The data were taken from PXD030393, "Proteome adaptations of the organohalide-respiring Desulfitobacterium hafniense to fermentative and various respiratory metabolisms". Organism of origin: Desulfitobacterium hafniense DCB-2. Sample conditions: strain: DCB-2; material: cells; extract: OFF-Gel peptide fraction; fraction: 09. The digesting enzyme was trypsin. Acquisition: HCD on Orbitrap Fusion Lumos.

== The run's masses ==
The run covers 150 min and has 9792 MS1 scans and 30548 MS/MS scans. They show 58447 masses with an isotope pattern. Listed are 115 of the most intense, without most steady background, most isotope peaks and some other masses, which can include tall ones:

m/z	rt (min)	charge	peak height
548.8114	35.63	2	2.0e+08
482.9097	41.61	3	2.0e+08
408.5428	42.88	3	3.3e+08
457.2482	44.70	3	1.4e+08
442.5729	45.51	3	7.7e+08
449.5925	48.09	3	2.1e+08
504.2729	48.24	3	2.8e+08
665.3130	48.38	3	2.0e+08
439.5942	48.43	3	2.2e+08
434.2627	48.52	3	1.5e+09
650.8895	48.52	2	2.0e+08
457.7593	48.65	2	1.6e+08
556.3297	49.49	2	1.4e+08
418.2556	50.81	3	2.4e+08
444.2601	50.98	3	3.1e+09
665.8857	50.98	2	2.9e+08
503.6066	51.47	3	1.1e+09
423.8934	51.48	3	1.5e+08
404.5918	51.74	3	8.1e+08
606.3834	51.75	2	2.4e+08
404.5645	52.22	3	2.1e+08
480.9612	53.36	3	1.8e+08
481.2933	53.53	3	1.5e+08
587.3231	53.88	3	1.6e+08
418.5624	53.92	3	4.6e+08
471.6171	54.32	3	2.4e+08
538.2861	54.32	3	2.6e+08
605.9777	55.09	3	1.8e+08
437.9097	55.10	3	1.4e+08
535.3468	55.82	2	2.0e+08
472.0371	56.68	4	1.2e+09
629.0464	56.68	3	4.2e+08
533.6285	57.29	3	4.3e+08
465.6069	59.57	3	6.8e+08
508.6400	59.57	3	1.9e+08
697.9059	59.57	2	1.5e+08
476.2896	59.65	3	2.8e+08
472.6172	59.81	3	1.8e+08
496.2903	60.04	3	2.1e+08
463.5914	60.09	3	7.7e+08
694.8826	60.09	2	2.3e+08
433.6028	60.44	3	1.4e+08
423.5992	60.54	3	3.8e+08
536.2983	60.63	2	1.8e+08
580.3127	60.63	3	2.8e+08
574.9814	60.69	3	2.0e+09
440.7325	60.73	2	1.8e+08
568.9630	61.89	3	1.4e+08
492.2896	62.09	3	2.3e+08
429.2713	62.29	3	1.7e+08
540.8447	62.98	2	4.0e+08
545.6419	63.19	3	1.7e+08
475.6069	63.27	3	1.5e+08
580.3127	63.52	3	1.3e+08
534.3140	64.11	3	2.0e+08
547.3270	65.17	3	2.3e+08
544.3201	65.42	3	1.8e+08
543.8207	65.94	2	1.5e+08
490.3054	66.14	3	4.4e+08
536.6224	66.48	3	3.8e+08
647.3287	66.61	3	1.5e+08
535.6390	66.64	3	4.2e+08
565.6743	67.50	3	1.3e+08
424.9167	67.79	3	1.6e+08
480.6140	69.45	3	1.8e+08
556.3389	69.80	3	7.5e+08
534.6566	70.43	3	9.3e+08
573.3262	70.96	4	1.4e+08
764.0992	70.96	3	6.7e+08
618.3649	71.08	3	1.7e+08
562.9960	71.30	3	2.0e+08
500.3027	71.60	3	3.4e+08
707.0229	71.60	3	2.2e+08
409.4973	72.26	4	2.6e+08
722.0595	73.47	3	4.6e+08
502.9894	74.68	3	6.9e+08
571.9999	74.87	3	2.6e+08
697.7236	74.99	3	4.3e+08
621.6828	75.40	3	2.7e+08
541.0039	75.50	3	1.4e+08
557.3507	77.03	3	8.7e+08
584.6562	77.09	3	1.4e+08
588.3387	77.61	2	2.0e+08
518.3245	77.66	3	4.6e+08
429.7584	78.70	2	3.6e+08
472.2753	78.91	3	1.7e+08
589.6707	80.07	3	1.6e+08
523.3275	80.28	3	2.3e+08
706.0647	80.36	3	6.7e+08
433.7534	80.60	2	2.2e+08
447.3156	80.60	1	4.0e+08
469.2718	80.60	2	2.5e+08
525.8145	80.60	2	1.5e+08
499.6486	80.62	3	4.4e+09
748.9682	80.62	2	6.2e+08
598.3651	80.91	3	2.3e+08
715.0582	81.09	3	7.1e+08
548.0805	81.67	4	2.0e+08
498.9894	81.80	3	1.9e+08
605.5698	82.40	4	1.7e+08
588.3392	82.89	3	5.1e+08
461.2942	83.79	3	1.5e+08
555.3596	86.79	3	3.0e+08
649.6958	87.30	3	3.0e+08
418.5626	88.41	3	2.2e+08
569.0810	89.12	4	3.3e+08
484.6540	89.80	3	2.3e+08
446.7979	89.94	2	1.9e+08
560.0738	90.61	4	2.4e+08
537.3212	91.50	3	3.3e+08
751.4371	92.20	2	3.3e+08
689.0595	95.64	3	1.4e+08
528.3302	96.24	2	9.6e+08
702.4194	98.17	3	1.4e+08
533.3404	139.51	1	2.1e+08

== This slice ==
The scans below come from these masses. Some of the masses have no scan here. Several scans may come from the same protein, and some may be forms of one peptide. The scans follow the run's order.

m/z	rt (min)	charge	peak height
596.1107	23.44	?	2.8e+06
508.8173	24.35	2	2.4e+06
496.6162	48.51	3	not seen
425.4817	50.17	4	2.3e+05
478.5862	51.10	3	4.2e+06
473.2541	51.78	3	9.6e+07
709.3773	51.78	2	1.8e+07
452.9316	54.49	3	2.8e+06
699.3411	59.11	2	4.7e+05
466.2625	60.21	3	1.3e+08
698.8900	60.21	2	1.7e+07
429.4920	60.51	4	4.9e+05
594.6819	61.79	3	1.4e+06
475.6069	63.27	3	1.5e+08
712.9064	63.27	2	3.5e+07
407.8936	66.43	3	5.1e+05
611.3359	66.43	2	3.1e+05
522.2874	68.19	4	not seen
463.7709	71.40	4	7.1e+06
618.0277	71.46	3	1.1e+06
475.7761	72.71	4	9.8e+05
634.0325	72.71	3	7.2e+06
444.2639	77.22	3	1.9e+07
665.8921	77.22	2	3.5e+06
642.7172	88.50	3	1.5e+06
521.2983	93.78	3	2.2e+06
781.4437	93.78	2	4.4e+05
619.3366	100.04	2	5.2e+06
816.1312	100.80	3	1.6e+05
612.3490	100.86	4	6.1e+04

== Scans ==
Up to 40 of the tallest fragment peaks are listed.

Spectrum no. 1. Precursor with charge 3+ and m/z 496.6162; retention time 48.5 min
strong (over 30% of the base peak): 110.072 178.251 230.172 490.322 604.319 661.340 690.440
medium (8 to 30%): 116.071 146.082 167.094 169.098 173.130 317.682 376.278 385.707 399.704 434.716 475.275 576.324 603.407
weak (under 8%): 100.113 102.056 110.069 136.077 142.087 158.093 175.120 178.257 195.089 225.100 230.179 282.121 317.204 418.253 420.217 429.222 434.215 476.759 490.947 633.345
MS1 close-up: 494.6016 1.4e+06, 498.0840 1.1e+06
Suggested sequence: [TMT6plex]-STGEGHSLNK[TMT6plex], secure, 99%
From: LL-diaminopimelate aminotransferase (dapL, Q18T09)
Explained peaks: y1 376.278, y2 490.322, y3 603.407, y4 690.440, b1 317.204, b2 418.253, b3 475.275, b4 604.319, b5 661.340, b6(2+) 399.704, b7-H2O(2+) 434.215, a4 576.324, a5 633.345, internal GH-CO 167.094, internal GH 195.089, internal HS 225.100, internal GHS 282.121, E immonium 102.056, H immonium 110.072, cleaved tag 230.172

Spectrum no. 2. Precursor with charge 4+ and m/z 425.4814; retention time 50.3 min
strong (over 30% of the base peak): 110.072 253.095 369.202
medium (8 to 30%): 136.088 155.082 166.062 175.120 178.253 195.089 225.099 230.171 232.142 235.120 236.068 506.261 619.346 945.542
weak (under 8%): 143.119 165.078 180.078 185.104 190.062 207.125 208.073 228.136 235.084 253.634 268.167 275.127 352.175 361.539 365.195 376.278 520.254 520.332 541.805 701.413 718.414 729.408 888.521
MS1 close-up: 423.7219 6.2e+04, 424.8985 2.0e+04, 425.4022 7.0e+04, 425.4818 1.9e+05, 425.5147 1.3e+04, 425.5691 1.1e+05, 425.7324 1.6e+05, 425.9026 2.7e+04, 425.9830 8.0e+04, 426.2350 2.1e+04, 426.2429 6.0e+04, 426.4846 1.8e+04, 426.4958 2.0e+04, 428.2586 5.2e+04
Suggested sequence: DHPGLPHGGLVIHHGR, secure, 99%
From: Meso-diaminopimelate D-dehydrogenase (Dhaf_0187, B8FZH2)
Explained peaks: y1 175.120, y2 232.142, y3 369.202, y3(2+) 185.104, y4 506.261, y4(2+) 253.634, y5 619.346, y6 718.414, y8 888.521, y9 945.542, y10(2+) 541.805, y10(3+) 361.539, b2 253.095, b5 520.254, y3-NH3 352.175, b2-H2O 235.084, a2 225.099, internal PG 155.082, internal HG 195.089, internal HP-CO 207.125, internal GGL 228.136, internal HP 235.120, internal PGL 268.167, internal HH 275.127, internal HGGL 365.195, H immonium 110.072

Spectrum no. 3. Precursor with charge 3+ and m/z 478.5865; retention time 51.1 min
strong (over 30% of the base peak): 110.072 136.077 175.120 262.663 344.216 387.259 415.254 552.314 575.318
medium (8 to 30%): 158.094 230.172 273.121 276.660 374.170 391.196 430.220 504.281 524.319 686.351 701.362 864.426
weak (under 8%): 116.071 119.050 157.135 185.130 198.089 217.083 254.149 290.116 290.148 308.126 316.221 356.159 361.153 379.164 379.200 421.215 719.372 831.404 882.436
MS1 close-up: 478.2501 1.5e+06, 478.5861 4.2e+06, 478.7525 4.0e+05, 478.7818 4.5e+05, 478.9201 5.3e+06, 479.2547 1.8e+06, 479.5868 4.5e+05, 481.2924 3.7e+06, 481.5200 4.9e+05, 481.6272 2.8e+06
Suggested sequence: no peptide assigned

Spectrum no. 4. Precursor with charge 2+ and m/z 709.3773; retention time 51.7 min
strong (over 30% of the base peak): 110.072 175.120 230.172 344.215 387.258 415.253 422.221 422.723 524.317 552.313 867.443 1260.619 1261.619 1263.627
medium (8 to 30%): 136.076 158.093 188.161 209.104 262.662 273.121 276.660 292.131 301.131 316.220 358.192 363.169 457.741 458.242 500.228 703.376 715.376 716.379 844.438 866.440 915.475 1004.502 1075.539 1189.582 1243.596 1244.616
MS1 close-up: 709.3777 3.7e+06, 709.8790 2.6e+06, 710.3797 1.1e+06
Suggested sequence: [TMT6plex]-NAHYQALTDR, secure, 99%
From: Oligopeptidase F (Dhaf_3050, B8G012)
Explained peaks: y1 175.120, y6 703.376, y7 866.440, b1 344.215, b2 415.253, b3 552.313, b4 715.376, b5(2+) 422.221, b6(2+) 457.741, y1-NH3 158.093, y2-NH3 273.121, a1 316.220, a2 387.258, a3 524.317, internal AH 209.104, internal YQ 292.131, internal HY 301.131, internal YQA 363.169, internal AHYQ 500.228, H immonium 110.072, Y immonium 136.076, cleaved tag 230.172, b5(2+) iso1 422.723

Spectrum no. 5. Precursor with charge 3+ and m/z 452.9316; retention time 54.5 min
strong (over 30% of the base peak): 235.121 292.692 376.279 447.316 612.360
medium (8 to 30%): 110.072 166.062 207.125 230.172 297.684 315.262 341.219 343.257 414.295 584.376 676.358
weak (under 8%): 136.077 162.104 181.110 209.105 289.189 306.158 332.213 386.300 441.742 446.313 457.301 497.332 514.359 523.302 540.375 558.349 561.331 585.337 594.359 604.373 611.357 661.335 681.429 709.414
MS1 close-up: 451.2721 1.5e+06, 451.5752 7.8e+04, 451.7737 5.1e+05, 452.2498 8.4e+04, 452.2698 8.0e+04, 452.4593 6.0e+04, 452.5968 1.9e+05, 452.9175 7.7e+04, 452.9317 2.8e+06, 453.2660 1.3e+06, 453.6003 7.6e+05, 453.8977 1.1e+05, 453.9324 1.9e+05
Suggested sequence: [TMT6plex]-IAM[Oxidation]DPHAK[TMT6plex], secure, 99%
From: asparaginase (Dhaf_3068, B8G030)
Explained peaks: y1 376.279, y2 447.316, y3 584.376, y3(2+) 292.692, y4 681.429, y4(2+) 341.219, b1 343.257, b2 414.295, b3 561.331, b4 676.358, b3-CH4SO 497.332, b4-CH4SO 612.360, b5-CH4SO 709.414, a1 315.262, a2 386.300, internal HA-CO 181.110, internal PH-CO 207.125, internal HA 209.105, internal PH 235.121, internal PHA 306.158, H immonium 110.072, cleaved tag 230.172

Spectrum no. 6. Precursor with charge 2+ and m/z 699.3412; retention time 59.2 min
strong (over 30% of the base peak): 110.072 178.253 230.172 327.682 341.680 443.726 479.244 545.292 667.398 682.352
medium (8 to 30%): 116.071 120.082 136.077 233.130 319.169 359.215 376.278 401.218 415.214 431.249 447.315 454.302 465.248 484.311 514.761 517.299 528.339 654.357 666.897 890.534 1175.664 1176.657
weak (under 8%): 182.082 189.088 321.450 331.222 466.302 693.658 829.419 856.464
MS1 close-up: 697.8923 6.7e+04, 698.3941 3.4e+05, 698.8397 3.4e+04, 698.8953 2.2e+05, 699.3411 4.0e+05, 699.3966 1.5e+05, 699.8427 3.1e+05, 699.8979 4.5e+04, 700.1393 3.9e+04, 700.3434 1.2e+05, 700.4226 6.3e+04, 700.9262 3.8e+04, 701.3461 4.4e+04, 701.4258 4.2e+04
Suggested sequence: [TMT6plex]-NSNHFGAASTY, secure, 99%
From: Malate dehydrogenase (Dhaf_4412, B8FVL5)
Explained peaks: y1 182.082, b2 431.249, b3 545.292, b4 682.352, b5 829.419, b5(2+) 415.214, b6(2+) 443.726, b7(2+) 479.244, b8(2+) 514.761, a3 517.299, a4 654.357, internal ST 189.088, H immonium 110.072, F immonium 120.082, Y immonium 136.077, cleaved tag 230.172

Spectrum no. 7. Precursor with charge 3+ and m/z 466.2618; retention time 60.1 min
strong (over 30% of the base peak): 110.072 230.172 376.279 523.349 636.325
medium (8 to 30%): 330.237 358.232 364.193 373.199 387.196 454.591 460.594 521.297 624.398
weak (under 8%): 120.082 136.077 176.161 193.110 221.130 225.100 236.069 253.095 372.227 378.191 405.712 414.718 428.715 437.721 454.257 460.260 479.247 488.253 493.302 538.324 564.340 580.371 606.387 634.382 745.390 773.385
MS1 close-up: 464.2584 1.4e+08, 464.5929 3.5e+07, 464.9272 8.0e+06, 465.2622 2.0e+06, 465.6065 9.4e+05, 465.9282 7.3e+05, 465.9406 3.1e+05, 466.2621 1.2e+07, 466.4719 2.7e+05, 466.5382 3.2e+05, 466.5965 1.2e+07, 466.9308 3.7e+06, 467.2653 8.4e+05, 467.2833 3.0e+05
Suggested sequence: [TMT6plex]-QYDHTFK[TMT6plex], secure, 99%
From: Isocitrate dehydrogenase [NADP] (Dhaf_1523, B8FP50)
Explained peaks: y1 376.279, y2 523.349, y3 624.398, b1 358.232, b2 521.297, b3 636.325, b4 773.385, b4(2+) 387.196, b5(2+) 437.721, y3-H2O 606.387, y4-H2O(2+) 372.227, b4-H2O(2+) 378.191, b5-H2O(2+) 428.715, a1 330.237, a2 493.302, a4 745.390, prec-H2O(3+) 460.260, internal DH-CO 225.100, internal DH 253.095, H immonium 110.072, F immonium 120.082, Y immonium 136.077, cleaved tag 230.172, prec-H2O(3+) iso1 460.594

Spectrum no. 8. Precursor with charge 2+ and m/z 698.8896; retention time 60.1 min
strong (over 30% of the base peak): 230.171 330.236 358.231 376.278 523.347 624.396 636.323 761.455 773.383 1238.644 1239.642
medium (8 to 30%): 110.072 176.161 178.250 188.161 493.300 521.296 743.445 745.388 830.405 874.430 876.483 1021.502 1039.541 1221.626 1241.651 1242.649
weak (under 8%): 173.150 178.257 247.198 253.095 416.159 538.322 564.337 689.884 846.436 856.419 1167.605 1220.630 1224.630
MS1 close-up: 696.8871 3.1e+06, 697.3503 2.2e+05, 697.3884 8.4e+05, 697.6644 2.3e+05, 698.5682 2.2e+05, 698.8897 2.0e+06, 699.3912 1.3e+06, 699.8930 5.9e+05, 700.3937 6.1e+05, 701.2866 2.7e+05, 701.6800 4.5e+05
Same neutral mass as scan 7, at another charge and at about the same time. Shared peaks include scan 7's b1, b2, b3, b4, y1, y2 and y3.
Suggested sequence: [TMT6plex]-QYDHTFK[TMT6plex], secure, 99%
From: Isocitrate dehydrogenase [NADP] (Dhaf_1523, B8FP50)
Explained peaks: y1 376.278, y2 523.347, y3 624.396, y4 761.455, y5 876.483, y6 1039.541, b1 358.231, b2 521.296, b3 636.323, b4 773.383, b5 874.430, b6 1021.502, y4-H2O 743.445, b5-H2O 856.419, a1 330.236, a2 493.300, a4 745.388, a5 846.436, prec-H2O(2+) 689.884, internal DH 253.095, internal YDH 416.159, H immonium 110.072, cleaved tag 230.171

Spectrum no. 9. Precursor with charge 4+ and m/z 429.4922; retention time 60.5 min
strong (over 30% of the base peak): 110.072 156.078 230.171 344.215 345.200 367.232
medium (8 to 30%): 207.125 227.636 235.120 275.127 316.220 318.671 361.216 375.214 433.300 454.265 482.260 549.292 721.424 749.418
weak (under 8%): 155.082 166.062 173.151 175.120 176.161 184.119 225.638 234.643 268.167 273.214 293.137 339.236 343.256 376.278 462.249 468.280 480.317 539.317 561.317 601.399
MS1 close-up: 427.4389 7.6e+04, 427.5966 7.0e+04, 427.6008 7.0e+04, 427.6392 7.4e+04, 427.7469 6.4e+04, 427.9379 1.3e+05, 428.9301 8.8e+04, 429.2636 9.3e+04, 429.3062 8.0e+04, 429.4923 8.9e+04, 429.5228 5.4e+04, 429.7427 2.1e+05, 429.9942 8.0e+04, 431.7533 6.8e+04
Suggested sequence: [TMT6plex]-DHPGLPHGGLVIHH, secure, 99%
From: Meso-diaminopimelate D-dehydrogenase (Dhaf_0187, B8FZH2)
Explained peaks: y1 156.078, y2 293.137, b1 345.200, b2 482.260, b4(2+) 318.671, b5 749.418, b5(2+) 375.214, b9(2+) 549.292, y2-H2O 275.127, a2 454.265, a5 721.424, internal PG 155.082, internal HP-CO 207.125, internal HP 235.120, internal PGL 268.167, internal PHGGL 462.249, internal PHGGLV 561.317, H immonium 110.072, cleaved tag 230.171

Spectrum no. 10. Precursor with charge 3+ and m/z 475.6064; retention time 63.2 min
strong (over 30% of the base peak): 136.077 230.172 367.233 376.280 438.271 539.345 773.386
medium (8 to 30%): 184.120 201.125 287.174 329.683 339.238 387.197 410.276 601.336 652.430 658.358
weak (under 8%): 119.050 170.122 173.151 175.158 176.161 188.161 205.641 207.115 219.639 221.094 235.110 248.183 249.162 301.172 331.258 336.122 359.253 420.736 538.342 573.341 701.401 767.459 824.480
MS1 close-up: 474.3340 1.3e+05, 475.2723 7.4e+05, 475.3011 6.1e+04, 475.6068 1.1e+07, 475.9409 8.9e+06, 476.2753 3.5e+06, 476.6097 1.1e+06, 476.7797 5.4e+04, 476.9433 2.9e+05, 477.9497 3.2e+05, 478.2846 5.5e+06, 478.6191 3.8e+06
Suggested sequence: [TMT6plex]-HAYGDIYK[TMT6plex], secure, 99%
From: Isocitrate dehydrogenase [NADP] (Dhaf_1523, B8FP50)
Explained peaks: y1 376.280, y2 539.345, y3 652.430, y4 767.459, y5 824.480, b1 367.233, b1(2+) 184.120, b2 438.271, b2(2+) 219.639, b3 601.336, b3(2+) 301.172, b4 658.358, b4(2+) 329.683, b5 773.386, b5(2+) 387.197, y1-NH3 359.253, a1 339.238, a2 410.276, a3 573.341, internal AY-CO 207.115, internal YG 221.094, internal AY 235.110, internal YGD 336.122, Y immonium 136.077, cleaved tag 230.172

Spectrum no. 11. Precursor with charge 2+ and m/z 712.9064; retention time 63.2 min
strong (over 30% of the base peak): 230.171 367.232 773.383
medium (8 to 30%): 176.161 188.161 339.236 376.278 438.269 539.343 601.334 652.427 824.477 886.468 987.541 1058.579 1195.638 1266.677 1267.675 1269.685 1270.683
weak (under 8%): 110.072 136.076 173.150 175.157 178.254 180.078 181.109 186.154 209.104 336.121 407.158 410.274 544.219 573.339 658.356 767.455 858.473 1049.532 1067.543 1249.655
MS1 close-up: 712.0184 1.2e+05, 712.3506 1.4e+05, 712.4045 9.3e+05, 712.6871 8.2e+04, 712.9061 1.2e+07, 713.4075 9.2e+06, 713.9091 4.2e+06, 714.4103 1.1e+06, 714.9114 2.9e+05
The same neutral mass as scan 10, in a different charge state and at about the same time. Recurring here: that scan's b3, b4, b5, y1, y2, y3, y4 and y5.
Suggested sequence: [TMT6plex]-HAYGDIYK[TMT6plex], secure, 99%
From: Isocitrate dehydrogenase [NADP] (Dhaf_1523, B8FP50)
Explained peaks: y1 376.278, y2 539.343, y3 652.427, y4 767.455, y5 824.477, y6 987.541, y7 1058.579, b1 367.232, b2 438.269, b3 601.334, b4 658.356, b5 773.383, b6 886.468, b7 1049.532, a1 339.236, a2 410.274, a3 573.339, a6 858.473, internal YGD 336.121, internal AYGD 407.158, H immonium 110.072, Y immonium 136.076, cleaved tag 230.171

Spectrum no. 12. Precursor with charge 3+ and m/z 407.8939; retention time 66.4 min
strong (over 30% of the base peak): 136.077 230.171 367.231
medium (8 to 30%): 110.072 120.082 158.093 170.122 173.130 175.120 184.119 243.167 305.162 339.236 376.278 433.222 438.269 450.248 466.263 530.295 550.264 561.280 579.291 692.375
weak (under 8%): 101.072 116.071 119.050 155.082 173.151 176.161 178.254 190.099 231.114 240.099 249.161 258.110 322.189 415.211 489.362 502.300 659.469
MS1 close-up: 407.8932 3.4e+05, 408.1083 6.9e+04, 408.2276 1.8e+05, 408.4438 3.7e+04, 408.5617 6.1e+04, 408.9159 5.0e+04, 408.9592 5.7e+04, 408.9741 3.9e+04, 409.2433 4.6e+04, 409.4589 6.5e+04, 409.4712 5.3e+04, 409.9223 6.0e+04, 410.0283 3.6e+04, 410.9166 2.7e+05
Suggested sequence: [TMT6plex]-HYLEQFR, secure, 99%
From: Oligopeptidase F (Dhaf_3050, B8G012)
Explained peaks: y1 175.120, y2 322.189, y3 450.248, y4 579.291, y5 692.375, b1 367.231, b1(2+) 184.119, b2 530.295, y1-NH3 158.093, y2-NH3 305.162, y3-NH3 433.222, y4-H2O 561.280, a1 339.236, a2 502.300, internal EQ-H2O 240.099, internal EQ 258.110, Q immonium 101.072, H immonium 110.072, F immonium 120.082, Y immonium 136.077, cleaved tag 230.171

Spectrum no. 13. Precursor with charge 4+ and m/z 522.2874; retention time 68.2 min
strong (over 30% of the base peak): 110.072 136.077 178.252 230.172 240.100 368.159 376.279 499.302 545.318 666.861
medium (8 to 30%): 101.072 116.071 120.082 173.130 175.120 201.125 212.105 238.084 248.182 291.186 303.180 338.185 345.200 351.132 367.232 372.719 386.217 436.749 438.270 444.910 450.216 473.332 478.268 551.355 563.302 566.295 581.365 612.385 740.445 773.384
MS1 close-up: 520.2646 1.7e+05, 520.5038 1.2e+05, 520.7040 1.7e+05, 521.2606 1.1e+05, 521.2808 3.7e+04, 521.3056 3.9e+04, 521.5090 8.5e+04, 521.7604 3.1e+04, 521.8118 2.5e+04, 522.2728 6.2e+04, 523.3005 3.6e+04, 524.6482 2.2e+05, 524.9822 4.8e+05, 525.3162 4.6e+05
Relative to scan 11, the neutral mass is about 661.32 Da heavier. Recurring here: that scan's b1, b2 and b5.
Suggested sequence: [TMT6plex]-HAYGDIYK[TMT6plex]NVEYR, secure, 99%
From: Isocitrate dehydrogenase [NADP] (Dhaf_1523, B8FP50)
Explained peaks: y1 175.120, y2 338.185, y4 566.295, b1 367.232, b2 438.270, b5 773.384, H immonium 110.072, Y immonium 136.077, cleaved tag 230.172

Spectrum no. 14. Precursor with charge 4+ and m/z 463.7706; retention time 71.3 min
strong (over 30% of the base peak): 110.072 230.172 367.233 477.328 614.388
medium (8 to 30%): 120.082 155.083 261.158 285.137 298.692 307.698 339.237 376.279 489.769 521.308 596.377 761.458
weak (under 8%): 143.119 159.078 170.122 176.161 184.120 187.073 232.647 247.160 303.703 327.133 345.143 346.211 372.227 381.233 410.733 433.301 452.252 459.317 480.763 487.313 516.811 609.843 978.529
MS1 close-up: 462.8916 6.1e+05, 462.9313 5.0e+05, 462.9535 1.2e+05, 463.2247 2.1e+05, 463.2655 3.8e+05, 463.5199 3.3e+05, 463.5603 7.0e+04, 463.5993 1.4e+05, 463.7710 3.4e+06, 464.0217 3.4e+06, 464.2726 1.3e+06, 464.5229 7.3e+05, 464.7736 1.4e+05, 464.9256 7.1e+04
Suggested sequence: [TMT6plex]-HPGLGETGIFHTK[TMT6plex], secure, 99%
From: Ferrous iron transport protein B (Dhaf_0292, B8G0U1)
Explained peaks: y1 376.279, y2 477.328, y3 614.388, y3(2+) 307.698, y4 761.458, y4(2+) 381.233, y7(2+) 516.811, y9(2+) 609.843, b1 367.233, b1(2+) 184.120, b2(2+) 232.647, b3 521.308, b3(2+) 261.158, b5(2+) 346.211, b6(2+) 410.733, b8 978.529, b8(2+) 489.769, y2-H2O 459.317, y3-H2O 596.377, y3-H2O(2+) 298.692, y4-H2O(2+) 372.227, b7-H2O(2+) 452.252, b8-H2O(2+) 480.763, a1 339.237, internal PG 155.083, internal TG 159.078, internal GE 187.073, internal FH 285.137, internal GETG 345.143, H immonium 110.072, F immonium 120.082, cleaved tag 230.172

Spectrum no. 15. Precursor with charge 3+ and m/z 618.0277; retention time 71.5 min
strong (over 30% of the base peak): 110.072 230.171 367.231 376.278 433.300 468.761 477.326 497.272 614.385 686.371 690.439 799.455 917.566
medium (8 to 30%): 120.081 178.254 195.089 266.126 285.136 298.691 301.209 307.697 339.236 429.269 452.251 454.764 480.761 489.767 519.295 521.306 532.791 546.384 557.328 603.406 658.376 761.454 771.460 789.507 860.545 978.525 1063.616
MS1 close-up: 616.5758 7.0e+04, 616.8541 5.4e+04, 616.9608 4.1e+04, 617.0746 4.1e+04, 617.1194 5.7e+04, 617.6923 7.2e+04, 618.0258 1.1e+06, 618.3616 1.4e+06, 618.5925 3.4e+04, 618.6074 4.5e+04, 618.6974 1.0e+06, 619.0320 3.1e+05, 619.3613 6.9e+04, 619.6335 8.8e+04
Same neutral mass as scan 14, at another charge and at about the same time. Recurring here: scan 14's b3, b8, b8(2+), y1, y2, y3, y3(2+) and y4.
Suggested sequence: [TMT6plex]-HPGLGETGIFHTK[TMT6plex], secure, 99%
From: Ferrous iron transport protein B (Dhaf_0292, B8G0U1)
Explained peaks: y1 376.278, y2 477.326, y3 614.385, y3(2+) 307.697, y4 761.454, b1 367.231, b3 521.306, b8 978.525, b8(2+) 489.767, y3-H2O(2+) 298.691, b7-H2O(2+) 452.251, b8-H2O(2+) 480.761, a1 339.236, internal FH 285.136, H immonium 110.072, F immonium 120.081, cleaved tag 230.171
Probable second peptide in the scan: [TMT6plex]-AQQEIHGAVSGLGK[TMT6plex] (3+), giving b2 429.269, y2 433.300, y3 546.384, b3 557.328, y4 603.406, b4 686.371, y5 690.439, y6 789.507, b5 799.455, y7 860.545, y8 917.566

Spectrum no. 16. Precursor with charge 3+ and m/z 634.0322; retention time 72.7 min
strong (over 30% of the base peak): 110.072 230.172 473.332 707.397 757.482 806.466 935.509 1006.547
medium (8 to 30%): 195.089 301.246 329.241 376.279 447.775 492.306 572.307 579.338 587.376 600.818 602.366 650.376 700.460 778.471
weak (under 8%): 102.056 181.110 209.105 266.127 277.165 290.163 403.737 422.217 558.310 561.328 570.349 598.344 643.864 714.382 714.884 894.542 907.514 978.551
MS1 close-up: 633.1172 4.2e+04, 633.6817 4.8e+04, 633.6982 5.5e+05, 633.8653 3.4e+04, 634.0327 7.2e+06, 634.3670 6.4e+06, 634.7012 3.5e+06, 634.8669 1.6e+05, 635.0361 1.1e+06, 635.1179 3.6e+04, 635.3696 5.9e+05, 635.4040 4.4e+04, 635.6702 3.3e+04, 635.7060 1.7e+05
Suggested sequence: [TMT6plex]-VYSAGVEAHGLNPK[TMT6plex], secure, 99%
From: Arsenate reductase (arsC, B8G153)
Explained peaks: y1 376.279, y2 473.332, y3 587.376, y4 700.460, y5 757.482, y6 894.542, y6(2+) 447.775, b1 329.241, b2 492.306, b3 579.338, b4 650.376, b5 707.397, b6 806.466, b7 935.509, b8 1006.547, b9(2+) 572.307, b10(2+) 600.818, b12(2+) 714.382, y3-NH3 570.349, b3-H2O 561.328, a1 301.246, a6 778.471, a7 907.514, a8 978.551, internal AH-CO 181.110, internal HG 195.089, internal AH 209.105, internal AHG 266.127, internal HGLN 422.217, E immonium 102.056, H immonium 110.072, cleaved tag 230.172

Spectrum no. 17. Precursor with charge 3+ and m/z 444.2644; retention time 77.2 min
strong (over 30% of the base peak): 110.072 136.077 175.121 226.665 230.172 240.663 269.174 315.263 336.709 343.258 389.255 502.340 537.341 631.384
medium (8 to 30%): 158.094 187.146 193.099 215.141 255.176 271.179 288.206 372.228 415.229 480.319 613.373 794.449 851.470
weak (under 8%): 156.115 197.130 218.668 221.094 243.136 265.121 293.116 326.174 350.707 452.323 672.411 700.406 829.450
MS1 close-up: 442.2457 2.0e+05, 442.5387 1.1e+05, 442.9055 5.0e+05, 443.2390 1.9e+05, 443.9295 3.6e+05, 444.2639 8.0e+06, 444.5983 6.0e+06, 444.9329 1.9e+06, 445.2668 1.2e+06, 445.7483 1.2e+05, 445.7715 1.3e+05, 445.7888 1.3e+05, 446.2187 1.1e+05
Suggested sequence: [TMT6plex]-IHGYELTLR, secure, 99%
From: Ferrous iron transport protein B (Dhaf_0292, B8G0U1)
Explained peaks: y1 175.121, y2 288.206, y3 389.255, y4 502.340, y5 631.384, y6 794.449, y7 851.470, b1 343.258, b2 480.319, b2(2+) 240.663, b3 537.341, b3(2+) 269.174, b4 700.406, b4(2+) 350.707, b5 829.450, b5(2+) 415.229, y1-NH3 158.094, y2-NH3 271.179, y3-NH3 372.228, y5-H2O 613.373, a1 315.263, a2 452.323, a4 672.411, internal LT-CO 187.146, internal GY-CO 193.099, internal LT-H2O 197.130, internal LT 215.141, internal GY 221.094, internal EL 243.136, internal YE-CO 265.121, internal YE 293.116, H immonium 110.072, Y immonium 136.077, cleaved tag 230.172

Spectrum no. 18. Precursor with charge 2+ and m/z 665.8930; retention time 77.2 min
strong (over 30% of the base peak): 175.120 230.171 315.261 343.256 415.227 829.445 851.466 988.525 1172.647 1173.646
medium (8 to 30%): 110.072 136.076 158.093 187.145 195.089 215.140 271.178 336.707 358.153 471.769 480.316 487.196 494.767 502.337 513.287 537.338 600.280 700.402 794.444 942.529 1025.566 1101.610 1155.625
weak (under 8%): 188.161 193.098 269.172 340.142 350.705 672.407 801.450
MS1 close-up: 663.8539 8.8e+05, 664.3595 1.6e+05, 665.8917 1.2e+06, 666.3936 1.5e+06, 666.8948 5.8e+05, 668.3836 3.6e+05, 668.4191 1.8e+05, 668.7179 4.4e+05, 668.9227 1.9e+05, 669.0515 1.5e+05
The same neutral mass as scan 17, in a different charge state and at about the same time. The peaks in common include scan 17's b4, b4(2+), b5, b5(2+), y1, y4, y6 and y7.
Suggested sequence: [TMT6plex]-IHGYELTLR, secure, 99%
From: Ferrous iron transport protein B (Dhaf_0292, B8G0U1)
Explained peaks: y1 175.120, y4 502.337, y6 794.444, y7 851.466, y8 988.525, y8(2+) 494.767, b1 343.256, b2 480.316, b3 537.338, b4 700.402, b4(2+) 350.705, b5 829.445, b5(2+) 415.227, b6 942.529, b6(2+) 471.769, y1-NH3 158.093, y2-NH3 271.178, b7-H2O 1025.566, b7-H2O(2+) 513.287, a1 315.261, a4 672.407, a5 801.450, internal LT-CO 187.145, internal HG 195.089, internal LT 215.140, internal HGY 358.153, internal HGYE 487.196, H immonium 110.072, Y immonium 136.076, cleaved tag 230.171

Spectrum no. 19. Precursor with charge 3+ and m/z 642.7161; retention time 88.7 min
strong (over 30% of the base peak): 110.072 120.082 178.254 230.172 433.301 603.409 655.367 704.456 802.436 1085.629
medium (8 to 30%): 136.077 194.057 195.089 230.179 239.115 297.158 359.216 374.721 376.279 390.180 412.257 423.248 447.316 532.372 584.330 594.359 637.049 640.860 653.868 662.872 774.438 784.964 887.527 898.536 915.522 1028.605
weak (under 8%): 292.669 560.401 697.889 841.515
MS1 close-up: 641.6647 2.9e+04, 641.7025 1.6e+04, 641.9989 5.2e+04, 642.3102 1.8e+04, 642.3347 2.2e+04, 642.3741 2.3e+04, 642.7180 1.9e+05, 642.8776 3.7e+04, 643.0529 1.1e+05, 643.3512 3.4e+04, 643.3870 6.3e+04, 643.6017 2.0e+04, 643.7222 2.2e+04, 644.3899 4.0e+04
Suggested sequence: [TMT6plex]-EPQAFLLGHTAVGK[TMT6plex], secure, 99%
From: Electron transfer flavoprotein alpha/beta-subunit (Dhaf_2861, B8FXG5)
Explained peaks: y1 376.279, y2 433.301, y3 532.372, y4 603.409, y5 704.456, y6 841.515, y7 898.536, b1 359.216, b3 584.330, b4 655.367, b5 802.436, b6 915.522, b7 1028.605, b8 1085.629, b11(2+) 697.889, y6-H2O(2+) 412.257, a5 774.438, a6 887.527, internal GH 195.089, internal HT 239.115, internal PQA 297.158, H immonium 110.072, F immonium 120.082, cleaved tag 230.172

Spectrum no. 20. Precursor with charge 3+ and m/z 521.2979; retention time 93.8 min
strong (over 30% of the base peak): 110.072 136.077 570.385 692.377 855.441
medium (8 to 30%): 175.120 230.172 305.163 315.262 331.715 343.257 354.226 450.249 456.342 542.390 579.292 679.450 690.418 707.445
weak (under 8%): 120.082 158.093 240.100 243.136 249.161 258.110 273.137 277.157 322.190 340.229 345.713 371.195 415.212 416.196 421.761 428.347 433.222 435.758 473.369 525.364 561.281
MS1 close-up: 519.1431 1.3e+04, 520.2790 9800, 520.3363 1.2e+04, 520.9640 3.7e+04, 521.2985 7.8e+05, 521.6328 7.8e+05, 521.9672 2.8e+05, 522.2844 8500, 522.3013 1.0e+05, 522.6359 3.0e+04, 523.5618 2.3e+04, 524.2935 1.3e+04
Compared with scan 12, this peptide measures about 340.21 Da heavier. Shared peaks include scan 12's y1, y2, y3, y4 and y5. Moved by the same mass, divided by the ion's charge: that scan's b1 to 707.445 (b4 here), b1(2+) to 354.226 (b4(2+) here).
Suggested sequence: [TMT6plex]-LLNHYLEQFR, secure, 99%
From: Oligopeptidase F (Dhaf_3050, B8G012)
Explained peaks: y1 175.120, y2 322.190, y3 450.249, y4 579.292, y5 692.377, y6 855.441, b1 343.257, b2 456.342, b3 570.385, b4 707.445, b4(2+) 354.226, b5(2+) 435.758, y1-NH3 158.093, y2-NH3 305.163, y3-NH3 433.222, y4-H2O 561.281, b4-NH3 690.418, b4-NH3(2+) 345.713, a1 315.262, a2 428.347, a3 542.390, a4 679.450, internal EQ-H2O 240.100, internal LE 243.136, internal YL-CO 249.161, internal EQ 258.110, internal YL 277.157, internal LEQ 371.195, H immonium 110.072, F immonium 120.082, Y immonium 136.077, cleaved tag 230.172

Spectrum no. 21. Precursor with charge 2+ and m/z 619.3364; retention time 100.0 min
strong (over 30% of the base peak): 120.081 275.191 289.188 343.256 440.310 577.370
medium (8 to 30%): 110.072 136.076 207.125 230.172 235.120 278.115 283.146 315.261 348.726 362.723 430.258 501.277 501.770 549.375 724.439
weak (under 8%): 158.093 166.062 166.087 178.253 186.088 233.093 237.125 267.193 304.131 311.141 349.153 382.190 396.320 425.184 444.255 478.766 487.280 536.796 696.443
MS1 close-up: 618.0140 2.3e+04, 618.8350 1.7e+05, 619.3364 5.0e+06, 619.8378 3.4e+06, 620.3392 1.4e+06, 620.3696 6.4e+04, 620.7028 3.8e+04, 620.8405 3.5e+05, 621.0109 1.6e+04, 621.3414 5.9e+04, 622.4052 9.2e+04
Suggested sequence: [TMT6plex]-IPHFYNAF, secure, 99%
From: Oligopeptidase F (Dhaf_3050, B8G012)
Explained peaks: y1 166.087, y2 237.125, b1 343.256, b2 440.310, b3 577.370, b4 724.439, b4(2+) 362.723, b5(2+) 444.255, b6(2+) 501.277, b7(2+) 536.796, a1 315.261, a3 549.375, a4 696.443, internal NA-CO 158.093, internal NA 186.088, internal PH-CO 207.125, internal PH 235.120, internal YN 278.115, internal FY-CO 283.146, internal FY 311.141, internal YNA 349.153, internal PHF 382.190, internal FYN 425.184, H immonium 110.072, F immonium 120.081, Y immonium 136.076, cleaved tag 230.172

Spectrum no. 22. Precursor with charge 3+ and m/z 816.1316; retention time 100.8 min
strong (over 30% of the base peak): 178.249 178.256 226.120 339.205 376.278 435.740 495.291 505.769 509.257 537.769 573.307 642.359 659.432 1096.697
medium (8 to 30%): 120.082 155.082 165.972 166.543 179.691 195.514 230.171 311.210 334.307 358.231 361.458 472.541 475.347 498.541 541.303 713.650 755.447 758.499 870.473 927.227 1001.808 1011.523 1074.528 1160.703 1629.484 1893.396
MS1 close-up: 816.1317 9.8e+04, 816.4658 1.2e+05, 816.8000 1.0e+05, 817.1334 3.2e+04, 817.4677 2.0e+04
Suggested sequence: [TMT6plex]-QHFLDM[Oxidation]GVIPGAIVTM[Oxidation]VK[TMT6plex], secure, 99%
From: Ferrous iron transport protein B (Dhaf_0292, B8G0U1)
Explained peaks: y1 376.278, y2 475.347, y9 1160.703, b1 358.231, b2 495.291, b3 642.359, b4 755.447, b5 870.473, b5(2+) 435.740, b6(2+) 509.257, b7 1074.528, b7(2+) 537.769, y4-CH4SO 659.432, y5-CH4SO 758.499, y9-CH4SO 1096.697, internal PGA 226.120, internal IPGA 339.205, F immonium 120.082, cleaved tag 230.171

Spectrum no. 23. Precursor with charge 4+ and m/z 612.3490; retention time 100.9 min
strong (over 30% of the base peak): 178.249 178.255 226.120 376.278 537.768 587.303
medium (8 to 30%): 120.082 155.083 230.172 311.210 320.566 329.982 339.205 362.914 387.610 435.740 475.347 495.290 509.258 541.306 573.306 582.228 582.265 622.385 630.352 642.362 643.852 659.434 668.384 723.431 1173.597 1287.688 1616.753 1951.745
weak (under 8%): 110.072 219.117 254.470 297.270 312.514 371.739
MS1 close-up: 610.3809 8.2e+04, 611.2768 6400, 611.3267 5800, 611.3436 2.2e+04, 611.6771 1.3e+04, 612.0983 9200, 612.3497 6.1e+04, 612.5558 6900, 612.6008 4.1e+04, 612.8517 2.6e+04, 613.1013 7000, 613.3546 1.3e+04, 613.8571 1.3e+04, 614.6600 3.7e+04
Same neutral mass as scan 22, in a different charge state and at about the same time. Recurring here: that scan's b2, b3, b5(2+), b6(2+), b7(2+), y1 and y2.
Suggested sequence: [TMT6plex]-QHFLDM[Oxidation]GVIPGAIVTM[Oxidation]VK[TMT6plex], secure, 99%
From: Ferrous iron transport protein B (Dhaf_0292, B8G0U1)
Explained peaks: y1 376.278, y2 475.347, y3 622.385, y4 723.431, b2 495.290, b3 642.362, b5(2+) 435.740, b6(2+) 509.258, b7(2+) 537.768, b8 1173.597, b8(2+) 587.303, b9(2+) 643.852, y4-CH4SO 659.434, internal PGA 226.120, internal IPGA 339.205, H immonium 110.072, F immonium 120.082, cleaved tag 230.172

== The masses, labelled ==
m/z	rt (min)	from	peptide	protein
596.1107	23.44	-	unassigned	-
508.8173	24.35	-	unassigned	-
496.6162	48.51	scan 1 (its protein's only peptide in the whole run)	[TMT6plex]-STGEGHSLNK[TMT6plex]	dapL (rests on one peptide)
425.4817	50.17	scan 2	DHPGLPHGGLVIHHGR	Meso-diaminopimelate D-dehydrogenase (B8FZH2)
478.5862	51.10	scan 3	unassigned	-
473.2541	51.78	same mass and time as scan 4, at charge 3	[TMT6plex]-NAHYQALTDR	Oligopeptidase F (B8G012)
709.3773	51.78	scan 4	[TMT6plex]-NAHYQALTDR	Oligopeptidase F (B8G012)
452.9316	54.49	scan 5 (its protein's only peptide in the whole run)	[TMT6plex]-IAM[Oxidation]DPHAK[TMT6plex]	asparaginase (B8G030) (rests on one peptide)
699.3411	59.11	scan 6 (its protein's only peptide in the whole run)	[TMT6plex]-NSNHFGAASTY	Malate dehydrogenase (B8FVL5) (rests on one peptide)
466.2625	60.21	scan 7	[TMT6plex]-QYDHTFK[TMT6plex]	Isocitrate dehydrogenase [NADP] (B8FP50)
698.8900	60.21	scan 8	[TMT6plex]-QYDHTFK[TMT6plex]	Isocitrate dehydrogenase [NADP] (B8FP50)
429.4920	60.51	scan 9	[TMT6plex]-DHPGLPHGGLVIHH	Meso-diaminopimelate D-dehydrogenase (B8FZH2)
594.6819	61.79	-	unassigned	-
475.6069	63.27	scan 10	[TMT6plex]-HAYGDIYK[TMT6plex]	Isocitrate dehydrogenase [NADP] (B8FP50)
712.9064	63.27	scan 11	[TMT6plex]-HAYGDIYK[TMT6plex]	Isocitrate dehydrogenase [NADP] (B8FP50)
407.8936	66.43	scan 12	[TMT6plex]-HYLEQFR	Oligopeptidase F (B8G012)
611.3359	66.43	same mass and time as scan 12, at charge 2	[TMT6plex]-HYLEQFR	Oligopeptidase F (B8G012)
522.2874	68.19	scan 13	[TMT6plex]-HAYGDIYK[TMT6plex]NVEYR	Isocitrate dehydrogenase [NADP] (B8FP50)
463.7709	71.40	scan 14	[TMT6plex]-HPGLGETGIFHTK[TMT6plex]	Ferrous iron transport protein B (B8G0U1)
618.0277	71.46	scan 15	[TMT6plex]-HPGLGETGIFHTK[TMT6plex]	Ferrous iron transport protein B (B8G0U1)
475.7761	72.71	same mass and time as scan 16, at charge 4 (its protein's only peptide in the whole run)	[TMT6plex]-VYSAGVEAHGLNPK[TMT6plex]	arsC (rests on one peptide)
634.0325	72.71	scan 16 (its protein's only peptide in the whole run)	[TMT6plex]-VYSAGVEAHGLNPK[TMT6plex]	arsC (rests on one peptide)
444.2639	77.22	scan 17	[TMT6plex]-IHGYELTLR	Ferrous iron transport protein B (B8G0U1)
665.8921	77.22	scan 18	[TMT6plex]-IHGYELTLR	Ferrous iron transport protein B (B8G0U1)
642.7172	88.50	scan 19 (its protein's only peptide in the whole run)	[TMT6plex]-EPQAFLLGHTAVGK[TMT6plex]	Electron transfer flavoprotein alpha/beta-subunit (B8FXG5) (rests on one peptide)
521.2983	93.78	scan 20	[TMT6plex]-LLNHYLEQFR	Oligopeptidase F (B8G012)
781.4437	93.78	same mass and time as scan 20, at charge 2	[TMT6plex]-LLNHYLEQFR	Oligopeptidase F (B8G012)
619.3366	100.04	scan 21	[TMT6plex]-IPHFYNAF	Oligopeptidase F (B8G012)
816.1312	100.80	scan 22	[TMT6plex]-QHFLDM[Oxidation]GVIPGAIVTM[Oxidation]VK[TMT6plex]	Ferrous iron transport protein B (B8G0U1)
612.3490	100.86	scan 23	[TMT6plex]-QHFLDM[Oxidation]GVIPGAIVTM[Oxidation]VK[TMT6plex]	Ferrous iron transport protein B (B8G0U1)

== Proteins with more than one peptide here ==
- Scans 2 and 9: 2 peptides of Meso-diaminopimelate D-dehydrogenase (Dhaf_0187, B8FZH2). These scans cover residues 244-259 of its 329 residues.
- Scans 4, 12, 20 and 21: 4 peptides of Oligopeptidase F (Dhaf_3050, B8G012). These scans cover residues 89-98, 446-455 and 515-522 of its 599 residues.
- Scans 7, 8, 10, 11 and 13: 3 peptides of Isocitrate dehydrogenase [NADP] (Dhaf_1523, B8FP50). These scans cover residues 133-145 and 216-222 of its 403 residues.
- Scans 14, 15, 17, 18, 22 and 23: 3 peptides of Ferrous iron transport protein B (Dhaf_0292, B8G0U1). These scans cover residues 25-42, 54-62 and 92-104 of its 784 residues.